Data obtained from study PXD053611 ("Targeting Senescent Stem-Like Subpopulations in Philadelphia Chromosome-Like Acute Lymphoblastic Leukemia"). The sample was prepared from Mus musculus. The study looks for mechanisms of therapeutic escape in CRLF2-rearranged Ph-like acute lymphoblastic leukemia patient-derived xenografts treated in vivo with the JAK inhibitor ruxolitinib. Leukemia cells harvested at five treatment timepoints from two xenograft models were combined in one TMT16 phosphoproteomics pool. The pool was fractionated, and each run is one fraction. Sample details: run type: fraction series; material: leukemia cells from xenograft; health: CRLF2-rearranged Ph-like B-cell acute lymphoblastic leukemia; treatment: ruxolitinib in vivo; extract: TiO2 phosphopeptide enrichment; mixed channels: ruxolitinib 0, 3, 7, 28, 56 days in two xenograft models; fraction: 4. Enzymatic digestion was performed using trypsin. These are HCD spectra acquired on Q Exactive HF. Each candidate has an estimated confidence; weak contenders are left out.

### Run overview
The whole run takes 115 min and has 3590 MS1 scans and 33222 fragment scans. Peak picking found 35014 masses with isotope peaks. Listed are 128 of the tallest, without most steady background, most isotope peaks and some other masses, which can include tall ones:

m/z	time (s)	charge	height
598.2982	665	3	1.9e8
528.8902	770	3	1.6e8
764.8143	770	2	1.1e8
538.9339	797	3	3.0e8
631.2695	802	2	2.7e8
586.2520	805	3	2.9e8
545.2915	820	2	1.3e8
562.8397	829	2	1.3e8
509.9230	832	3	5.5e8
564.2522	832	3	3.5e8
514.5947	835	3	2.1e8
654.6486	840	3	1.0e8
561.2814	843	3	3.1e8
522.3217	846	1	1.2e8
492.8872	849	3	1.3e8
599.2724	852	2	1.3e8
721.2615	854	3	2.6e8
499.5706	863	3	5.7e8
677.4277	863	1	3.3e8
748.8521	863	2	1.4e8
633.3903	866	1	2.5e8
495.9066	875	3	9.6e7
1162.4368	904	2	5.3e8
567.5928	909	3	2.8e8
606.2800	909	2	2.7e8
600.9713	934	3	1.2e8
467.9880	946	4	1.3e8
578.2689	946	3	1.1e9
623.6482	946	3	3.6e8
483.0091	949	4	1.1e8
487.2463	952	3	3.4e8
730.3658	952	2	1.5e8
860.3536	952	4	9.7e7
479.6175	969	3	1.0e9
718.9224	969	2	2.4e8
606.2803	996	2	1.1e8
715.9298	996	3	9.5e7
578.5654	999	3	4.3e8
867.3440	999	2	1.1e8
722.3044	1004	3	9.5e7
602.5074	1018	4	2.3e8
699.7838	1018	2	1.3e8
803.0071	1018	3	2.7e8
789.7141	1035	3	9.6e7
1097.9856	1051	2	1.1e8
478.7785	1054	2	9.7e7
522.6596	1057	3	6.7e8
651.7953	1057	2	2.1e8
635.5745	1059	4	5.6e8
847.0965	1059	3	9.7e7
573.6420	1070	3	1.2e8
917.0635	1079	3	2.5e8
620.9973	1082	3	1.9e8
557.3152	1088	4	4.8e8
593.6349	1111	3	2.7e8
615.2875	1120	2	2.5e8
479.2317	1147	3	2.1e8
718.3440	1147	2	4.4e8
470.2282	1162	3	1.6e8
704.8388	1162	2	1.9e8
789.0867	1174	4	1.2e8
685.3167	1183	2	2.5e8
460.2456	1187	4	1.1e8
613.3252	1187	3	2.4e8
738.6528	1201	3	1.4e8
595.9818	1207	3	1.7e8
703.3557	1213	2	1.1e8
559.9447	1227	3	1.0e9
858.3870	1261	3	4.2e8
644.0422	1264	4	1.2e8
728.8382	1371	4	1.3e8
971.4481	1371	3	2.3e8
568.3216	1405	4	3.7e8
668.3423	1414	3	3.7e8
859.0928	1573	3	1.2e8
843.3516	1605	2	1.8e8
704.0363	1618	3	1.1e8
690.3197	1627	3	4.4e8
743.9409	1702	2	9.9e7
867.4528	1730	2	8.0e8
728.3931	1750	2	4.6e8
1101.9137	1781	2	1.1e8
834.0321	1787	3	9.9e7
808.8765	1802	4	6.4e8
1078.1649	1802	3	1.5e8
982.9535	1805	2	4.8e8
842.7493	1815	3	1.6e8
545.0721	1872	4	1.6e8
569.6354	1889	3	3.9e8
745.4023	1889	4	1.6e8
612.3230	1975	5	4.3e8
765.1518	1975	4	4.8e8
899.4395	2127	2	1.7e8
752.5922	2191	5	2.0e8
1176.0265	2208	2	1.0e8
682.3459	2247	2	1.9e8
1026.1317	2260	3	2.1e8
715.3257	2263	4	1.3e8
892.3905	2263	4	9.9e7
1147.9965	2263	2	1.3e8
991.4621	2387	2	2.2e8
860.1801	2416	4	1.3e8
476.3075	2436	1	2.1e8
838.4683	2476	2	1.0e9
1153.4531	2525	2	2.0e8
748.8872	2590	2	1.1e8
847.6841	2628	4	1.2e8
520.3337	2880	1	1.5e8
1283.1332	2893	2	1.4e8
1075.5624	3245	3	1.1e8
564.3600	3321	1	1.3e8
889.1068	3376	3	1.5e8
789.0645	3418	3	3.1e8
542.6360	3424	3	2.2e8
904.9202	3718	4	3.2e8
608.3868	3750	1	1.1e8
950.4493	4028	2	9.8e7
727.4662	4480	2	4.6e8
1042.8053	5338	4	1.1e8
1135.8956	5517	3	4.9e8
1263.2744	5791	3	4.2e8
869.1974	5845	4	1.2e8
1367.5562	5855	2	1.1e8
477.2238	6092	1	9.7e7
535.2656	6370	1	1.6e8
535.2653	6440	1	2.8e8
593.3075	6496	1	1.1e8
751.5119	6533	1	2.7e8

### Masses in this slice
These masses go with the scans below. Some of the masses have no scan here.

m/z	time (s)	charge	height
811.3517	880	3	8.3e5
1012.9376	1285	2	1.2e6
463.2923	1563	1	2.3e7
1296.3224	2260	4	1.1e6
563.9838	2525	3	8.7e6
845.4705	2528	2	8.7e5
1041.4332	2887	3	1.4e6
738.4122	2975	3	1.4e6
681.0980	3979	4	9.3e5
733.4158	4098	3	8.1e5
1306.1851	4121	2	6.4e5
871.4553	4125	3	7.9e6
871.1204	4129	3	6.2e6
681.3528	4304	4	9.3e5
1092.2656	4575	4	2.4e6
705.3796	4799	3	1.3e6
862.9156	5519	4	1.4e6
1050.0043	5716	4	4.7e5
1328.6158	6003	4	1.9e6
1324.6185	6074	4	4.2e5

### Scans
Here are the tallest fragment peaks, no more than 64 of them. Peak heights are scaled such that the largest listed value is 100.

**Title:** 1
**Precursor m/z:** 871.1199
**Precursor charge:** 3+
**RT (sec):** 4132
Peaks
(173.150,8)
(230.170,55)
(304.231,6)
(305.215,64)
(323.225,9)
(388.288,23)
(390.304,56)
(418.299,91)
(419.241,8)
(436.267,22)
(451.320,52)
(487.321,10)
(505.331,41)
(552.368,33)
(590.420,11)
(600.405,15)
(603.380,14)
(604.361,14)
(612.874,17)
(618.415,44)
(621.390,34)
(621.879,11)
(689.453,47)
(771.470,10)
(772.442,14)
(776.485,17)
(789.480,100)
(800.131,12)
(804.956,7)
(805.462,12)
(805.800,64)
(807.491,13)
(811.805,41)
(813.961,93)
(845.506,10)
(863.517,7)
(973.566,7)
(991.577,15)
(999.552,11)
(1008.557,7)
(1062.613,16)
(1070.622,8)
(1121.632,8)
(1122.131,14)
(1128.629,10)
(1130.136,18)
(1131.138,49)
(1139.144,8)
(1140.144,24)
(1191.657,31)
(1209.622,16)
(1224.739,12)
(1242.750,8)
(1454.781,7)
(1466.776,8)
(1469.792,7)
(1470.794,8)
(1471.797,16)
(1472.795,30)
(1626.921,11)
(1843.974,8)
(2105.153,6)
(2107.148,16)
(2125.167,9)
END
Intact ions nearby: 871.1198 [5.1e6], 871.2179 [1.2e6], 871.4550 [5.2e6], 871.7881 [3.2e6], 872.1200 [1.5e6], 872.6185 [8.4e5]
Rank 1: (tmtpro)-ISLASSQAEPVRT(ph)PAS(ph)TK(tmtpro), 98%
Peak identities: cleaved tag (305.215); a1 (390.304); b1 (418.299); y1 (451.320); b2-H2O (487.321); b2 (505.331); y2 (552.368); a3 (590.420); b3-H2O (600.405); b3 (618.415); y3-H3PO4 (621.390); b4 (689.453); b12^2+ (772.442); b5 (776.485); y5-H3PO4 (789.480); b13-H3PO4^2+ (813.961); b6-H2O (845.506); b6 (863.517); b7-H2O (973.566); b7 (991.577); b8 (1062.613); b9 (1191.657); b13-H3PO4 (1626.921)

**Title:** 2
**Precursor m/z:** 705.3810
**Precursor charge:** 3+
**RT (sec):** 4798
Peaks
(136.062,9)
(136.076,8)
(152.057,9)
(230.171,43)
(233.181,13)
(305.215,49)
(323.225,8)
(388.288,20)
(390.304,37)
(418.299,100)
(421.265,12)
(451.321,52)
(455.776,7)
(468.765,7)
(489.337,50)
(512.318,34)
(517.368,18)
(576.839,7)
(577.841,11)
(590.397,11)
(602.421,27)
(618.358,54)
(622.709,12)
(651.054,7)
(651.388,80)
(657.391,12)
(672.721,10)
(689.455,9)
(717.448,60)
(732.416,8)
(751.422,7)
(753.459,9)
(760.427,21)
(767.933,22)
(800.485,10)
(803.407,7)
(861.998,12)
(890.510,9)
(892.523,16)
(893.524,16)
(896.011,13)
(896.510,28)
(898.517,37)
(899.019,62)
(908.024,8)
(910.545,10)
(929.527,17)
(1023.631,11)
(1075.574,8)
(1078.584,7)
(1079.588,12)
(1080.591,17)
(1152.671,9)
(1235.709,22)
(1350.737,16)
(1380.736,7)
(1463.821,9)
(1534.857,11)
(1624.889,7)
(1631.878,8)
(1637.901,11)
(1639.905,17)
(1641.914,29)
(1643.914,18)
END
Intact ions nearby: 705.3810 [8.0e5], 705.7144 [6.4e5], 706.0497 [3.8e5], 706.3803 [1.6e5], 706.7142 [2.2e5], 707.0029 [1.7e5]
Rank 1: (tmtpro)-LALDM(ox)EIS(ph)AYRK(tmtpro), 99%
Peak identities: imm(Y) (136.076); cleaved tag (305.215); a1 (390.304); b1 (418.299); y4^2+ (421.265); y1 (451.321); y5-H3PO4^2+ (455.776); b2 (489.337); y6-H3PO4^2+ (512.318); y7-H3PO4^2+ (576.839); y2-NH3 (590.397); b3 (602.421); prec-H3PO4^3+ (672.721); a4 (689.455); b4 (717.448); y3-NH3 (753.459); b5-CH4SO (800.485); y5-H3PO4 (910.545); b6-CH4SO (929.527); y6-H3PO4 (1023.631); y7-H3PO4 (1152.671)

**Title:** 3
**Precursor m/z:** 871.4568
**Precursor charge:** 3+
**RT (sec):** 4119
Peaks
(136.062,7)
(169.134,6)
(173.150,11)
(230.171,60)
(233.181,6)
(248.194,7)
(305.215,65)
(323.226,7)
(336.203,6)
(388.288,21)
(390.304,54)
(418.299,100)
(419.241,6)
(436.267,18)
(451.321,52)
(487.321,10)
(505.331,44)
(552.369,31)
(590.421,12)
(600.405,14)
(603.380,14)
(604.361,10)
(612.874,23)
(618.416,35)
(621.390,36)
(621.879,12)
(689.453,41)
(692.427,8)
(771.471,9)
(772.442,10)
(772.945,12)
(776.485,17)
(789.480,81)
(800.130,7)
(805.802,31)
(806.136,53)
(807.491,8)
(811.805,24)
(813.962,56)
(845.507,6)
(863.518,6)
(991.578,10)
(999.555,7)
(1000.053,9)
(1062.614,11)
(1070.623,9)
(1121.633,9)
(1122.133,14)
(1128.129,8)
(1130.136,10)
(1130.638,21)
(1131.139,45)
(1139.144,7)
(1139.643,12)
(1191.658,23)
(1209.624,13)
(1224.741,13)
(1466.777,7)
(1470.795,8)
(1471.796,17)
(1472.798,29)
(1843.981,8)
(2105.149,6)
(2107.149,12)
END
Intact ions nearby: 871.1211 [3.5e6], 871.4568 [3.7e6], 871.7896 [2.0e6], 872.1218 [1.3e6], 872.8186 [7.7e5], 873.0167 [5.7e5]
Rank 1: (tmtpro)-ISLASSQAEPVRT(ph)PAS(ph)TK(tmtpro) as its M+1 isotope, 95%
Peak identities: cleaved tag (305.215); a1 (390.304); b1 (418.299); y1 (451.321); b2-H2O (487.321); b2 (505.331); y2 (552.369); a3 (590.421); b3-H2O (600.405); b3 (618.416); y3-H3PO4 (621.390); b4 (689.453); y4-H3PO4 (692.427); b12^2+ (772.442); b12^2+ 13C (772.945); b5 (776.485); y5-H3PO4 (789.480); b13-H3PO4^2+ (813.962); b6-H2O (845.507); b6 (863.518); b7 (991.578); b8 (1062.614); b9 (1191.658)

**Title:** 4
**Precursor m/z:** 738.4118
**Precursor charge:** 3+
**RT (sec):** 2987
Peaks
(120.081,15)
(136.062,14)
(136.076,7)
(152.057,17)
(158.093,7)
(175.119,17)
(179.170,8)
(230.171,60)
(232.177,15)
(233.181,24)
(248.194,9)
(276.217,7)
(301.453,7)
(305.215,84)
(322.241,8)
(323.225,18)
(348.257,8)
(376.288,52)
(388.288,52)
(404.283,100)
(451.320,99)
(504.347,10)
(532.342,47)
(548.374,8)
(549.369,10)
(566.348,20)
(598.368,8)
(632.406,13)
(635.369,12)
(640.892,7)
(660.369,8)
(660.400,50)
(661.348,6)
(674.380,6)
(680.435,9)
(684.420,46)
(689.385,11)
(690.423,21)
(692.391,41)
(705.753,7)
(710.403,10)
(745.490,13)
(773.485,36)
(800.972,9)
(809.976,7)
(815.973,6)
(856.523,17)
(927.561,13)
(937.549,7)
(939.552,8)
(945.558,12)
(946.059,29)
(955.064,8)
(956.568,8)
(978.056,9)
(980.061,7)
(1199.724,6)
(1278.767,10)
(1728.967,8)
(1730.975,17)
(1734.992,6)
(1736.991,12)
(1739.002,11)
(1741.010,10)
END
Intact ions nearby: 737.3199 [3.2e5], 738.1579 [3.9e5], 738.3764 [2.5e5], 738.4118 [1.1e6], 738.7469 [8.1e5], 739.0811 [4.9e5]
Rank 1: (tmtpro)-VQQLM(ox)AK(tmtpro)GS(ph)DK(tmtpro), 99%
Peak identities: cleaved tag (305.215); a1 (376.288); b1 (404.283); y1 (451.320); a2 (504.347); b2 (532.342); y2 (566.348); y6-H3PO4^2+ (598.368); a3 (632.406); y3-H3PO4 (635.369); b3 (660.400); y4-H3PO4 (692.391); prec-H3PO4^3+ (705.753); a4 (745.490); b4 (773.485); b5-CH4SO (856.523); b6-CH4SO (927.561)

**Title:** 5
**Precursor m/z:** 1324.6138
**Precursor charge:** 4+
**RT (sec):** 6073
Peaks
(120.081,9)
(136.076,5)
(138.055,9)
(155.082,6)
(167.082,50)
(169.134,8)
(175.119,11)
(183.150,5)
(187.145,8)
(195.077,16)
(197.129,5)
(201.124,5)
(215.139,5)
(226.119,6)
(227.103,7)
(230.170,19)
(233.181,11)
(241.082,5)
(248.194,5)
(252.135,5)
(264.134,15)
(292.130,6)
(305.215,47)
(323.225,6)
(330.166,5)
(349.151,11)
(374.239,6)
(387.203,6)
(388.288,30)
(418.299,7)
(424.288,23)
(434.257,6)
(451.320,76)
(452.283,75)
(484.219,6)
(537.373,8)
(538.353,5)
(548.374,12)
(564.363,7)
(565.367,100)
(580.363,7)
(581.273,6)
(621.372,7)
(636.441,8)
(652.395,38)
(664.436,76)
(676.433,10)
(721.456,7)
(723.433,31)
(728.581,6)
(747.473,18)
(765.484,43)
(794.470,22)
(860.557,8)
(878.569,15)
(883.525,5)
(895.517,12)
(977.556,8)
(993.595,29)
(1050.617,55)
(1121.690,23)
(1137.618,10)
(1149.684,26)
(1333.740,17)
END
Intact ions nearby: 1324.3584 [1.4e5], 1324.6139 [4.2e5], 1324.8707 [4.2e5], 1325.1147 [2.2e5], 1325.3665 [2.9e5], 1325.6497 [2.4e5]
Rank 1: (tmtpro)-FSHSAC(cam)YYDANQSMYVFGGC(cam)TQSSC(cam)NAAFNDLWRLDLNSK(tmtpro) as its M+2 isotope, 50%
Peak identities: imm(F) (120.081); imm(Y) (136.076); cleaved tag (305.215); y4-H2O^2+ (374.239); a1 (424.288); y1 (451.320); b1 (452.283); y2 (538.353); y3 (652.395); y4-H2O (747.473); y4 (765.484); y6 (993.595); y7 (1149.684)

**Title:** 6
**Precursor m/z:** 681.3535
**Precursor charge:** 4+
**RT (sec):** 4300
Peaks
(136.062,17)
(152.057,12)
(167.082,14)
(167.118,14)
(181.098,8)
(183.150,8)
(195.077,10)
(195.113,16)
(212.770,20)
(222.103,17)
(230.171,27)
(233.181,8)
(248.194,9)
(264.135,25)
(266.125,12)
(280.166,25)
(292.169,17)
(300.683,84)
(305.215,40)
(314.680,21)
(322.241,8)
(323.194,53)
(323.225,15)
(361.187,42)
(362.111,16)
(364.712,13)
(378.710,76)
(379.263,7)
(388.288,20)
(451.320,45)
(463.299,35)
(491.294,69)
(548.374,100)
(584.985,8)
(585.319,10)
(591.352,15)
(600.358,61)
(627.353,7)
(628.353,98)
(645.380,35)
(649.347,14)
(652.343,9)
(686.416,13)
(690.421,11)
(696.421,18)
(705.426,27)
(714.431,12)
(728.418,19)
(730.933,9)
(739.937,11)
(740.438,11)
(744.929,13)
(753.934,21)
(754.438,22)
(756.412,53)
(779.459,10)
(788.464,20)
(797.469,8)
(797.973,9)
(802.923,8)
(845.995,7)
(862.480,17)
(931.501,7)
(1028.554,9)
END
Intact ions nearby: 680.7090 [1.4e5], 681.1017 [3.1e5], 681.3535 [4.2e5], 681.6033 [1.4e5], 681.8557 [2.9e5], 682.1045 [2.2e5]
Rank 1: (tmtpro)-WHQPPPS(ph)PLPLRESS(ph)PK(tmtpro) as its M+1 isotope, 70% / (tmtpro)-WHQPPPS(ph)PLPLRES(ph)SPK(tmtpro) as its M+1 isotope, 15%
Localization is not certain.
Peak identities, assuming the first: int PP-CO (167.118); int PP (195.113); int HQ (266.125); cleaved tag (305.215); b2^2+ (314.680); int PPS(ph) (362.111); b3^2+ (378.710); y1 (451.320); a1 (463.299); b1 (491.294); y2 (548.374); a2 (600.358); b2 (628.353); y8^2+ (649.347); y10-H3PO4^2+ (705.426); a3 (728.418); b3 (756.412)

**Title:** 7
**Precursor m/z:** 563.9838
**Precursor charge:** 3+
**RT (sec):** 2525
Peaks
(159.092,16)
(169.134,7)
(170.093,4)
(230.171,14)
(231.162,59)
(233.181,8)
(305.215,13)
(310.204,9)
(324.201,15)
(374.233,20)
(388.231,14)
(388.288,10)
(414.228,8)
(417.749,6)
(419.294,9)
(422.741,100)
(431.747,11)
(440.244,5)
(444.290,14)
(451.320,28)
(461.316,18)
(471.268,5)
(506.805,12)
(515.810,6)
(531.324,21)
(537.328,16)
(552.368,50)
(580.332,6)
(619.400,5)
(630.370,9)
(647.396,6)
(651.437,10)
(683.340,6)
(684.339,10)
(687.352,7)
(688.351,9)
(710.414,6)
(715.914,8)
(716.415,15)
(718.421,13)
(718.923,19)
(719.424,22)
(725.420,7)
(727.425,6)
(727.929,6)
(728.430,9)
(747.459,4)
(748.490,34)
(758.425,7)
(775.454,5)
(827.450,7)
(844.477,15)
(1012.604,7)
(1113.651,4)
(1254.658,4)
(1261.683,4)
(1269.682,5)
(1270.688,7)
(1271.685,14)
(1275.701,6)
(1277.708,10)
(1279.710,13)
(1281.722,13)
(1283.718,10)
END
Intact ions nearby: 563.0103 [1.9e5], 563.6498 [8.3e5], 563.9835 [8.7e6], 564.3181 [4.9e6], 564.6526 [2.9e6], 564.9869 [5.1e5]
Rank 1: (tmtpro)-RWQS(ph)PVTK(tmtpro), 99%
Peak identities: imm(W) (159.092); b1^2+ (231.162); cleaved tag (305.215); b2^2+ (324.201); b3^2+ (388.231); b4-H3PO4^2+ (422.741); y1 (451.320); b1 (461.316); b5-H3PO4^2+ (471.268); prec-H3PO4^3+ (531.324); y2 (552.368); a2 (619.400); b2-NH3 (630.370); b2 (647.396); y3 (651.437); a3 (747.459); y4 (748.490); b3-NH3 (758.425); b3 (775.454); b4-H3PO4 (844.477)

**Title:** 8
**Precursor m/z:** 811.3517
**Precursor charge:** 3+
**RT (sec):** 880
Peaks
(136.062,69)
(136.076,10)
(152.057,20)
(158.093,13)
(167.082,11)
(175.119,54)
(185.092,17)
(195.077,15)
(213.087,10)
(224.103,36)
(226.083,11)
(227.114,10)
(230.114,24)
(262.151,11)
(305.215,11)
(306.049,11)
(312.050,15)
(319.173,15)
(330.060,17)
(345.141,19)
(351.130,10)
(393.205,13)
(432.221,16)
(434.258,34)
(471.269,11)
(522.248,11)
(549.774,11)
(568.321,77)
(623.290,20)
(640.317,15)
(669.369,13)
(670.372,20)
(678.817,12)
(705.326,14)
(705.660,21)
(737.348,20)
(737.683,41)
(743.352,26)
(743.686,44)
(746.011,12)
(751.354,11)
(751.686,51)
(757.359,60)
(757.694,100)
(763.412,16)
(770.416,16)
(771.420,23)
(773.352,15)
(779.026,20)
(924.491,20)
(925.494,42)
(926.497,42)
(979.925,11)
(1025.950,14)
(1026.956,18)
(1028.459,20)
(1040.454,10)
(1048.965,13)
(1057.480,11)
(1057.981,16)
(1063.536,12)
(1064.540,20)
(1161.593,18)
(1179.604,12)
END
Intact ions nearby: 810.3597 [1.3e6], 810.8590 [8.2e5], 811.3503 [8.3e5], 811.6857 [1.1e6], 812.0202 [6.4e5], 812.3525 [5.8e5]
Rank 1: (tmtpro)-ESRYEEEEEQS(ph)RSM(ox)SR, 30% / (tmtpro)-ESRYEEEEEQSRS(ph)M(ox)SR, 30% / (tmtpro)-ES(ph)RYEEEEEQSRSM(ox)SR, 15% / (tmtpro)-ESRYEEEEEQSRSM(ox)S(ph)R, 5%
Localization is not certain.
Peak identities, assuming the first: imm(Y) (136.076); y1-NH3 (158.093); y1 (175.119); y2 (262.151); cleaved tag (305.215); y4-CH4SO (432.221); b1 (434.258); b6^2+ (549.774); b8^2+ (678.817)

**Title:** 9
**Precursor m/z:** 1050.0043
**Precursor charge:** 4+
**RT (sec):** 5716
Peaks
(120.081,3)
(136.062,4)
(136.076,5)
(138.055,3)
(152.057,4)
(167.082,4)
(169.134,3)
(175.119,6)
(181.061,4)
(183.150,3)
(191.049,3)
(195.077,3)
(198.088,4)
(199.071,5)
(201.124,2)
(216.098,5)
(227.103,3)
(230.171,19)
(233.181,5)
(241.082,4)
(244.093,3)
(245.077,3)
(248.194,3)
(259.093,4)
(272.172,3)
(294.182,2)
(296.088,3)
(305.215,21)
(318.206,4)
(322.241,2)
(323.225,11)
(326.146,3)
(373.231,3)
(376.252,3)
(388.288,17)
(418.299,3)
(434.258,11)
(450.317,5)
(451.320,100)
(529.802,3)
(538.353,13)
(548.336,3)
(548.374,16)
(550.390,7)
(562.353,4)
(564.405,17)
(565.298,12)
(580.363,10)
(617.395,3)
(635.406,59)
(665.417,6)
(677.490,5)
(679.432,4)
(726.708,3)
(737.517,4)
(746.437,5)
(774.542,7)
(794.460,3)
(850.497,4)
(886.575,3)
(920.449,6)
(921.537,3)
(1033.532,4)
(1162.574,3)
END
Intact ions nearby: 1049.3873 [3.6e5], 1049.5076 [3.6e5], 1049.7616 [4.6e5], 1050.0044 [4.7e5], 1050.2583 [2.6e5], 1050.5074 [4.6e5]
Rank 1: (tmtpro)-EMPGSNIES(ph)S(ph)PEVEERPAVLSALDQSQSQPSK(tmtpro) as its M+2 isotope, 25% / (tmtpro)-EMPGSNIESS(ph)PEVEERPAVLSALDQS(ph)QSQPSK(tmtpro) as its M+2 isotope, 25% / (tmtpro)-EMPGSNIESS(ph)PEVEERPAVLS(ph)ALDQSQSQPSK(tmtpro) as its M+2 isotope, 20% / (tmtpro)-EMPGSNIES(ph)SPEVEERPAVLSALDQS(ph)QSQPSK(tmtpro) as its M+2 isotope, 5%
Localization is not certain.
Peak identities, assuming the first: int QS-H2O (198.088); int LS (201.124); int QS (216.098); int PE (227.103); int EE-H2O (241.082); int DQ (244.093); int EE (259.093); cleaved tag (305.215); y3^2+ (318.206); y4-H2O^2+ (373.231); b1 (434.258); y1 (451.320); y2 (538.353); b2 (565.298); y3-H2O (617.395); y3 (635.406); y4-NH3 (746.437); y5 (850.497); b6 (920.449); b7 (1033.532); b8 (1162.574)

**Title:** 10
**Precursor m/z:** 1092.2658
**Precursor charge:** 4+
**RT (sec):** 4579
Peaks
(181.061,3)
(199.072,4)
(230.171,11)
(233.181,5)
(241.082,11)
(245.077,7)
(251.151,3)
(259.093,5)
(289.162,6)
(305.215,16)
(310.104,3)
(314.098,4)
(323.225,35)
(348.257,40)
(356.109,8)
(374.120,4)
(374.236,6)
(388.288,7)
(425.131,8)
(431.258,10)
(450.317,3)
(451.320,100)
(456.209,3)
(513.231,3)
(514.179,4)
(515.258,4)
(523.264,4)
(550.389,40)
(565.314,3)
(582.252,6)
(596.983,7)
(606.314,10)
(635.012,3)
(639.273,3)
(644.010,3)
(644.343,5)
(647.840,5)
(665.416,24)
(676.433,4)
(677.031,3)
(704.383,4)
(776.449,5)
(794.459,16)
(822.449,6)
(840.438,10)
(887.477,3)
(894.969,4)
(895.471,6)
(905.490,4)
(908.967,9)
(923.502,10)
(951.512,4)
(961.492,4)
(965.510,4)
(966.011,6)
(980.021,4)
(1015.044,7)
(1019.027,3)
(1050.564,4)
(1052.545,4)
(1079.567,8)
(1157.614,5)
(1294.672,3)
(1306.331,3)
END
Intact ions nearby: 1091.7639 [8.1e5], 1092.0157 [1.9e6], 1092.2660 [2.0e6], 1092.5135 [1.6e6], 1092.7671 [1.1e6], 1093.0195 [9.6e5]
Rank 1: (tmtpro)-K(tmtpro)S(ph)PSS(ph)ES(ph)EAENVDAQPQSTVRPEEIPPIPENR, 25% / (tmtpro)-K(tmtpro)S(ph)PS(ph)SES(ph)EAENVDAQPQSTVRPEEIPPIPENR, 15% / (tmtpro)-K(tmtpro)S(ph)PS(ph)S(ph)ESEAENVDAQPQSTVRPEEIPPIPENR, 5% / (tmtpro)-K(tmtpro)SPS(ph)S(ph)ES(ph)EAENVDAQPQSTVRPEEIPPIPENR, 5%
Localization is not certain.
Peak identities, assuming the first: y2 (289.162); cleaved tag (305.215); y4 (515.258); y7 (822.449); y17^2+ (980.021); y19^2+ (1079.567); b5-H3PO4 (1157.614)

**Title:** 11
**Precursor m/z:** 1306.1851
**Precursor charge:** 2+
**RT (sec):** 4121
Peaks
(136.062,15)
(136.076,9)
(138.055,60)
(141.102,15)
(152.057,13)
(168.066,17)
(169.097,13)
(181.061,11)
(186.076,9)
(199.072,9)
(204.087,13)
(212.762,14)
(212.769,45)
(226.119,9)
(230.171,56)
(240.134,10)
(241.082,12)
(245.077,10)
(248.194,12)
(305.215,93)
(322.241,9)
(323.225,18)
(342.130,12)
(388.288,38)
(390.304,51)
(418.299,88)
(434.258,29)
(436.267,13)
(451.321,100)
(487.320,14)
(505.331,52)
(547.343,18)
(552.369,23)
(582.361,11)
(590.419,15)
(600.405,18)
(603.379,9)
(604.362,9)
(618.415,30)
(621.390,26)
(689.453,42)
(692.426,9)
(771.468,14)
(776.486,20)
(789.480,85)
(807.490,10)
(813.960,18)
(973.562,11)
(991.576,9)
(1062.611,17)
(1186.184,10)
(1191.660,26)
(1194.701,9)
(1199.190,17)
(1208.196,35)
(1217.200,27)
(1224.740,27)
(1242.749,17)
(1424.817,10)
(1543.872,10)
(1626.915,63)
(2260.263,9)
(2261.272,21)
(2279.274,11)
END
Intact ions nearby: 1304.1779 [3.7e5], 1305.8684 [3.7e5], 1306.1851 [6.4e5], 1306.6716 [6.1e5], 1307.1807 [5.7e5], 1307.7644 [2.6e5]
Same neutral mass as scan 1, in a different charge state and at about the same time. The peaks in common include that scan's b3, b4, b5, b7, b8, b9, y1 and y2.
Rank 1: (tmtpro)-ISLASSQAEPVRT(ph)PAS(ph)TK(tmtpro), 85%
Peak identities: int PA-CO (141.102); int PA (169.097); cleaved tag (305.215); a1 (390.304); b1 (418.299); y1 (451.321); b2-H2O (487.320); b2 (505.331); y2 (552.369); a3 (590.419); b3-H2O (600.405); b3 (618.415); y3-H3PO4 (621.390); b4 (689.453); y4-H3PO4 (692.426); b5 (776.486); y5-H3PO4 (789.480); b13-H3PO4^2+ (813.960); b7-H2O (973.562); b7 (991.576); b8 (1062.611); b9 (1191.660); b12 (1543.872); b13-H3PO4 (1626.915)

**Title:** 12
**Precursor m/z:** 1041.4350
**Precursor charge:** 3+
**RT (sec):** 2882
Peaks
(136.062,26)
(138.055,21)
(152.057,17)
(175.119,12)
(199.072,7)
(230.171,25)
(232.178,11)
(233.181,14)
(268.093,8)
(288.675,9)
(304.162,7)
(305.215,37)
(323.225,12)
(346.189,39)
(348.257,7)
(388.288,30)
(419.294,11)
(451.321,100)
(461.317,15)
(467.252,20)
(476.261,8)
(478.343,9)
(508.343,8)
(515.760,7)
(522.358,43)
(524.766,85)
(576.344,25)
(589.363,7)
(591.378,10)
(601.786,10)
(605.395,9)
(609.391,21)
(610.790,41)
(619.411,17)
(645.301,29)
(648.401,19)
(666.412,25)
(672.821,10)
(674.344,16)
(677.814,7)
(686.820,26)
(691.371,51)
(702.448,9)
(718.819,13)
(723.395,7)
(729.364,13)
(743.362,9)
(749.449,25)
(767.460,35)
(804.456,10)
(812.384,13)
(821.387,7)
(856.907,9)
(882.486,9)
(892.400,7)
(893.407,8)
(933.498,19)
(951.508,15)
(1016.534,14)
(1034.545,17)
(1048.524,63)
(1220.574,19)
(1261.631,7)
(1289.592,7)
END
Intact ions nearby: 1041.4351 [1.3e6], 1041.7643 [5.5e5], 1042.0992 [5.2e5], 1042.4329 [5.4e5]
Rank 1: (tmtpro)-RDDIEDGDS(ph)M(ox)ISS(ph)ATS(ph)DTGSAK(tmtpro), 35% / (tmtpro)-RDDIEDGDS(ph)M(ox)ISSAT(ph)S(ph)DTGSAK(tmtpro), 25% / (tmtpro)-RDDIEDGDS(ph)M(ox)IS(ph)SATS(ph)DTGSAK(tmtpro), 25%
Localization is not certain.
Peak identities, assuming the first: b2^2+ (288.675); cleaved tag (305.215); b3^2+ (346.189); y1 (451.321); b1 (461.317); b5^2+ (467.252); y7-H3PO4^2+ (476.261); b6-H2O^2+ (515.760); y2 (522.358); b6^2+ (524.766); b2 (576.344); y3-H2O (591.378); b8-H2O^2+ (601.786); y3 (609.391); b8^2+ (610.790); b9-H3PO4^2+ (645.301); y4-H2O (648.401); y4 (666.412); b3-NH3 (674.344); b3 (691.371); b10-H3PO4^2+ (718.819); y5-H2O (749.449); y5 (767.460); b4 (804.456); y6 (882.486); b5 (933.498); y7-H3PO4 (951.508); b6 (1048.524); b8 (1220.574); b9-H3PO4 (1289.592)

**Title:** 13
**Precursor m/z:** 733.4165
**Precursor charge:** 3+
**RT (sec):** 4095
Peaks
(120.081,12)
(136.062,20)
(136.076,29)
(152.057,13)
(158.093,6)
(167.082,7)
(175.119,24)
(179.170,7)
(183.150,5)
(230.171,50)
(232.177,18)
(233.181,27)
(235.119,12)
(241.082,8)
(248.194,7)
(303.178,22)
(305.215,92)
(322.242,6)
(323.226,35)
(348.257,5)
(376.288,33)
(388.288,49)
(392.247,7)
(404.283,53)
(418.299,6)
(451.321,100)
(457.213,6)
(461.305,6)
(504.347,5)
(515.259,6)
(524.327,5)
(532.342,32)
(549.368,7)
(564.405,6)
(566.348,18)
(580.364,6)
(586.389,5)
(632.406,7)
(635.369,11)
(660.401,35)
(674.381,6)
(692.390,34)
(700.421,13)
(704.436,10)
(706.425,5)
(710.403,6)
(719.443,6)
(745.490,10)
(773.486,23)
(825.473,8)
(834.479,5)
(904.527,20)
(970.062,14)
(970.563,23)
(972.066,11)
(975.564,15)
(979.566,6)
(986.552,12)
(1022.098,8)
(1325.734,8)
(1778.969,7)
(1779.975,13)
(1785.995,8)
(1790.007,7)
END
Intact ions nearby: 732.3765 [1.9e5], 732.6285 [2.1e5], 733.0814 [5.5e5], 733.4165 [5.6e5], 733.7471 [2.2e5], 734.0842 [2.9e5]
Rank 1: (tmtpro)-VQQLMAK(tmtpro)GS(ph)DK(tmtpro) as its M+1 isotope, 99%
Peak identities: cleaved tag (305.215); a1 (376.288); b1 (404.283); y1 (451.321); a2 (504.347); b2 (532.342); y2 (566.348); a3 (632.406); y3-H3PO4 (635.369); b3 (660.401); y4-H3PO4 (692.390); prec-H3PO4^3+ (700.421); b7^2+ (704.436); a4 (745.490); b4 (773.486); b5 (904.527); b6 (975.564)

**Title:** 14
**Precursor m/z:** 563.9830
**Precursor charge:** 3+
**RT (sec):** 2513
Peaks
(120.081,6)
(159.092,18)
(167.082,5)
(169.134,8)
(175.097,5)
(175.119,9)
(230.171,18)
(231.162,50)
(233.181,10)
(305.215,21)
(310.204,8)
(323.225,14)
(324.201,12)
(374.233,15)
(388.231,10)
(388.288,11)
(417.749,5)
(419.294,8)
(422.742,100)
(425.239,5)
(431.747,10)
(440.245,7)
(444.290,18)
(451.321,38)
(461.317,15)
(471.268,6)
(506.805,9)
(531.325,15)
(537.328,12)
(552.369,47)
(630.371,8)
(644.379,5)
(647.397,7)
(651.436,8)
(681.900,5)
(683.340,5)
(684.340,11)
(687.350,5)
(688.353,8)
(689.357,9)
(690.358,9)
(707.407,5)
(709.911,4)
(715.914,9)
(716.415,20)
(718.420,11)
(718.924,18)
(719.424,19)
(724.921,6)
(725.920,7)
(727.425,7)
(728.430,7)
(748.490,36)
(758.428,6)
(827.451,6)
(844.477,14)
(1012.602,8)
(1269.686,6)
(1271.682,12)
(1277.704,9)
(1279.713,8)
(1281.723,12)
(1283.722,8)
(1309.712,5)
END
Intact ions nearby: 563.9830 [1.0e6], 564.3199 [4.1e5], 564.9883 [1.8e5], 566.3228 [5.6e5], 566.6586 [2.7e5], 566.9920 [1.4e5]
The same precursor as scan 7 and at about the same time. The peaks in common include scan 7's b1^2+, b2, b2^2+, b3^2+, y1, y2, y3 and y4.
Rank 1: (tmtpro)-RWQS(ph)PVTK(tmtpro), 98%
Peak identities: imm(W) (159.092); b1^2+ (231.162); cleaved tag (305.215); b2^2+ (324.201); b3^2+ (388.231); b4-H3PO4^2+ (422.742); y1 (451.321); b1 (461.317); b5-H3PO4^2+ (471.268); prec-H3PO4^3+ (531.325); y2 (552.369); b2-NH3 (630.371); b2 (647.397); y3 (651.436); y4 (748.490); b3-NH3 (758.428); b4-H3PO4 (844.477)

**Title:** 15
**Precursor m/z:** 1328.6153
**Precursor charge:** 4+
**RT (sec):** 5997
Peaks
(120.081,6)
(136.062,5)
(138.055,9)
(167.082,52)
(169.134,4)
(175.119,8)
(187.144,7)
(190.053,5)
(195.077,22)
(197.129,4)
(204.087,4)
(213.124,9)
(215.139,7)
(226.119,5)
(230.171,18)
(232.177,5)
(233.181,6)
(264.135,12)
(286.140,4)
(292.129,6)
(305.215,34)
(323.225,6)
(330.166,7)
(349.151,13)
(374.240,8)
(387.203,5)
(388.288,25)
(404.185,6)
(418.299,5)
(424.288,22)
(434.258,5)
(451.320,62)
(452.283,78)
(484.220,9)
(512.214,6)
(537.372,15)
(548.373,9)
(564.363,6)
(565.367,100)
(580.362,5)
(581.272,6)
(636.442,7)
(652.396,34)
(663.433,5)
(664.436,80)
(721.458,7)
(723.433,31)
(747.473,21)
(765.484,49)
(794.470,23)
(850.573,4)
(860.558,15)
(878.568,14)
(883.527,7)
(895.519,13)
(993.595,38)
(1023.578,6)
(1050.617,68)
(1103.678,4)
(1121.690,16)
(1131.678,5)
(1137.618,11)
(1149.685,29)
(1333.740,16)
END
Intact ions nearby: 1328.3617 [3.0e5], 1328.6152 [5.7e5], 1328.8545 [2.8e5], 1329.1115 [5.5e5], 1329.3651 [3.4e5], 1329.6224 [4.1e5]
Rank 1: (tmtpro)-FSHSAC(cam)YYDANQSM(ox)YVFGGC(cam)TQSSC(cam)NAAFNDLWRLDLNSK(tmtpro) as its M+2 isotope, 50%
Peak identities: imm(F) (120.081); cleaved tag (305.215); y4-H2O^2+ (374.240); a1 (424.288); y1 (451.320); b1 (452.283); y3 (652.396); y4-H2O (747.473); y4 (765.484); y6 (993.595); y7-H2O (1131.678); y7 (1149.685)

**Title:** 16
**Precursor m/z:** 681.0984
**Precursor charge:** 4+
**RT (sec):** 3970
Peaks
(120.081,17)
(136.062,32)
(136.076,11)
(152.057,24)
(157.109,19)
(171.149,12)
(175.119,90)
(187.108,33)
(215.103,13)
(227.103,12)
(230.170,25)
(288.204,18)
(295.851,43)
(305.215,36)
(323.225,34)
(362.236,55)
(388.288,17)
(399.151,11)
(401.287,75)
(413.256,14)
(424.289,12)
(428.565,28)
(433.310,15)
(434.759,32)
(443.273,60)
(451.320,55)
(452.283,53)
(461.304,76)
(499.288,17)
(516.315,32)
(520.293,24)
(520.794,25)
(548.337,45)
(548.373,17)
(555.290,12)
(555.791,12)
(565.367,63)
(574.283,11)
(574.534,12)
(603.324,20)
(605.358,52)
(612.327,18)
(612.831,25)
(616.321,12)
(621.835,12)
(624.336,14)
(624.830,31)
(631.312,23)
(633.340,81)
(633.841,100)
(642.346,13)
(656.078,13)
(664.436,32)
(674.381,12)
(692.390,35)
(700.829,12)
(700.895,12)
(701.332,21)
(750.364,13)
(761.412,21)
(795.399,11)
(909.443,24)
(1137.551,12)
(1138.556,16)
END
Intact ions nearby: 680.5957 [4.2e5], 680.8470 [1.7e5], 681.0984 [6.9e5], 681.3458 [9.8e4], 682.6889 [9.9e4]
Rank 1: (tmtpro)-GVSGSCNIDVVCPEGDGRRDIIR, 99%
Peak identities: y1-H2O (157.109); y1 (175.119); int VS (187.108); int DV (215.103); int PE (227.103); y2 (288.204); y7^3+ (295.851); cleaved tag (305.215); b1 (362.236); int PEGD (399.151); y3 (401.287); y11^3+ (428.565); a2 (433.310); y7-NH3^2+ (434.759); y7^2+ (443.273); b2 (461.304); y4-NH3 (499.288); y4 (516.315); y9-H2O^2+ (520.293); y9-H2O^2+ 13C (520.794); b3 (548.337); b4 (605.358); y11-H2O^2+ (633.340); y11-H2O^2+ 13C (633.841); y11^2+ (642.346); b5-H2O (674.381); b5 (692.390); b6 (795.399); b7 (909.443); b9 (1137.551); b9 13C (1138.556)

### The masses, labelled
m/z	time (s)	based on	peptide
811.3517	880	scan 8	(tmtpro)-ESRYEEEEEQS(ph)RSM(ox)SR (site uncertain)
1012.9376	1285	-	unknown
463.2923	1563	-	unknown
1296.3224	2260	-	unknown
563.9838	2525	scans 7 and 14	(tmtpro)-RWQS(ph)PVTK(tmtpro)
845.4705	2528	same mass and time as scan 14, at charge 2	(tmtpro)-RWQS(ph)PVTK(tmtpro)
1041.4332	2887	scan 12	(tmtpro)-RDDIEDGDS(ph)M(ox)ISS(ph)ATS(ph)DTGSAK(tmtpro) (site uncertain)
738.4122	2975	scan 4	(tmtpro)-VQQLM(ox)AK(tmtpro)GS(ph)DK(tmtpro)
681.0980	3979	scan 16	(tmtpro)-GVSGSCNIDVVCPEGDGRRDIIR
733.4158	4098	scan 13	(tmtpro)-VQQLMAK(tmtpro)GS(ph)DK(tmtpro) as its M+1 isotope
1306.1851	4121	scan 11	(tmtpro)-ISLASSQAEPVRT(ph)PAS(ph)TK(tmtpro)
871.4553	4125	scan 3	(tmtpro)-ISLASSQAEPVRT(ph)PAS(ph)TK(tmtpro) as its M+1 isotope
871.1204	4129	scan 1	(tmtpro)-ISLASSQAEPVRT(ph)PAS(ph)TK(tmtpro)
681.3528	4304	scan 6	(tmtpro)-WHQPPPS(ph)PLPLRESS(ph)PK(tmtpro) as its M+1 isotope (site uncertain)
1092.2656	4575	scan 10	(tmtpro)-K(tmtpro)S(ph)PSS(ph)ES(ph)EAENVDAQPQSTVRPEEIPPIPENR (only a guess)
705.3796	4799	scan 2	(tmtpro)-LALDM(ox)EIS(ph)AYRK(tmtpro)
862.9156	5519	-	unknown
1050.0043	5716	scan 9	(tmtpro)-EMPGSNIES(ph)S(ph)PEVEERPAVLSALDQSQSQPSK(tmtpro) as its M+2 isotope (only a guess)
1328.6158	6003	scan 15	(tmtpro)-FSHSAC(cam)YYDANQSM(ox)YVFGGC(cam)TQSSC(cam)NAAFNDLWRLDLNSK(tmtpro) as its M+2 isotope (uncertain)
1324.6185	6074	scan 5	(tmtpro)-FSHSAC(cam)YYDANQSMYVFGGC(cam)TQSSC(cam)NAAFNDLWRLDLNSK(tmtpro) as its M+2 isotope (only a guess)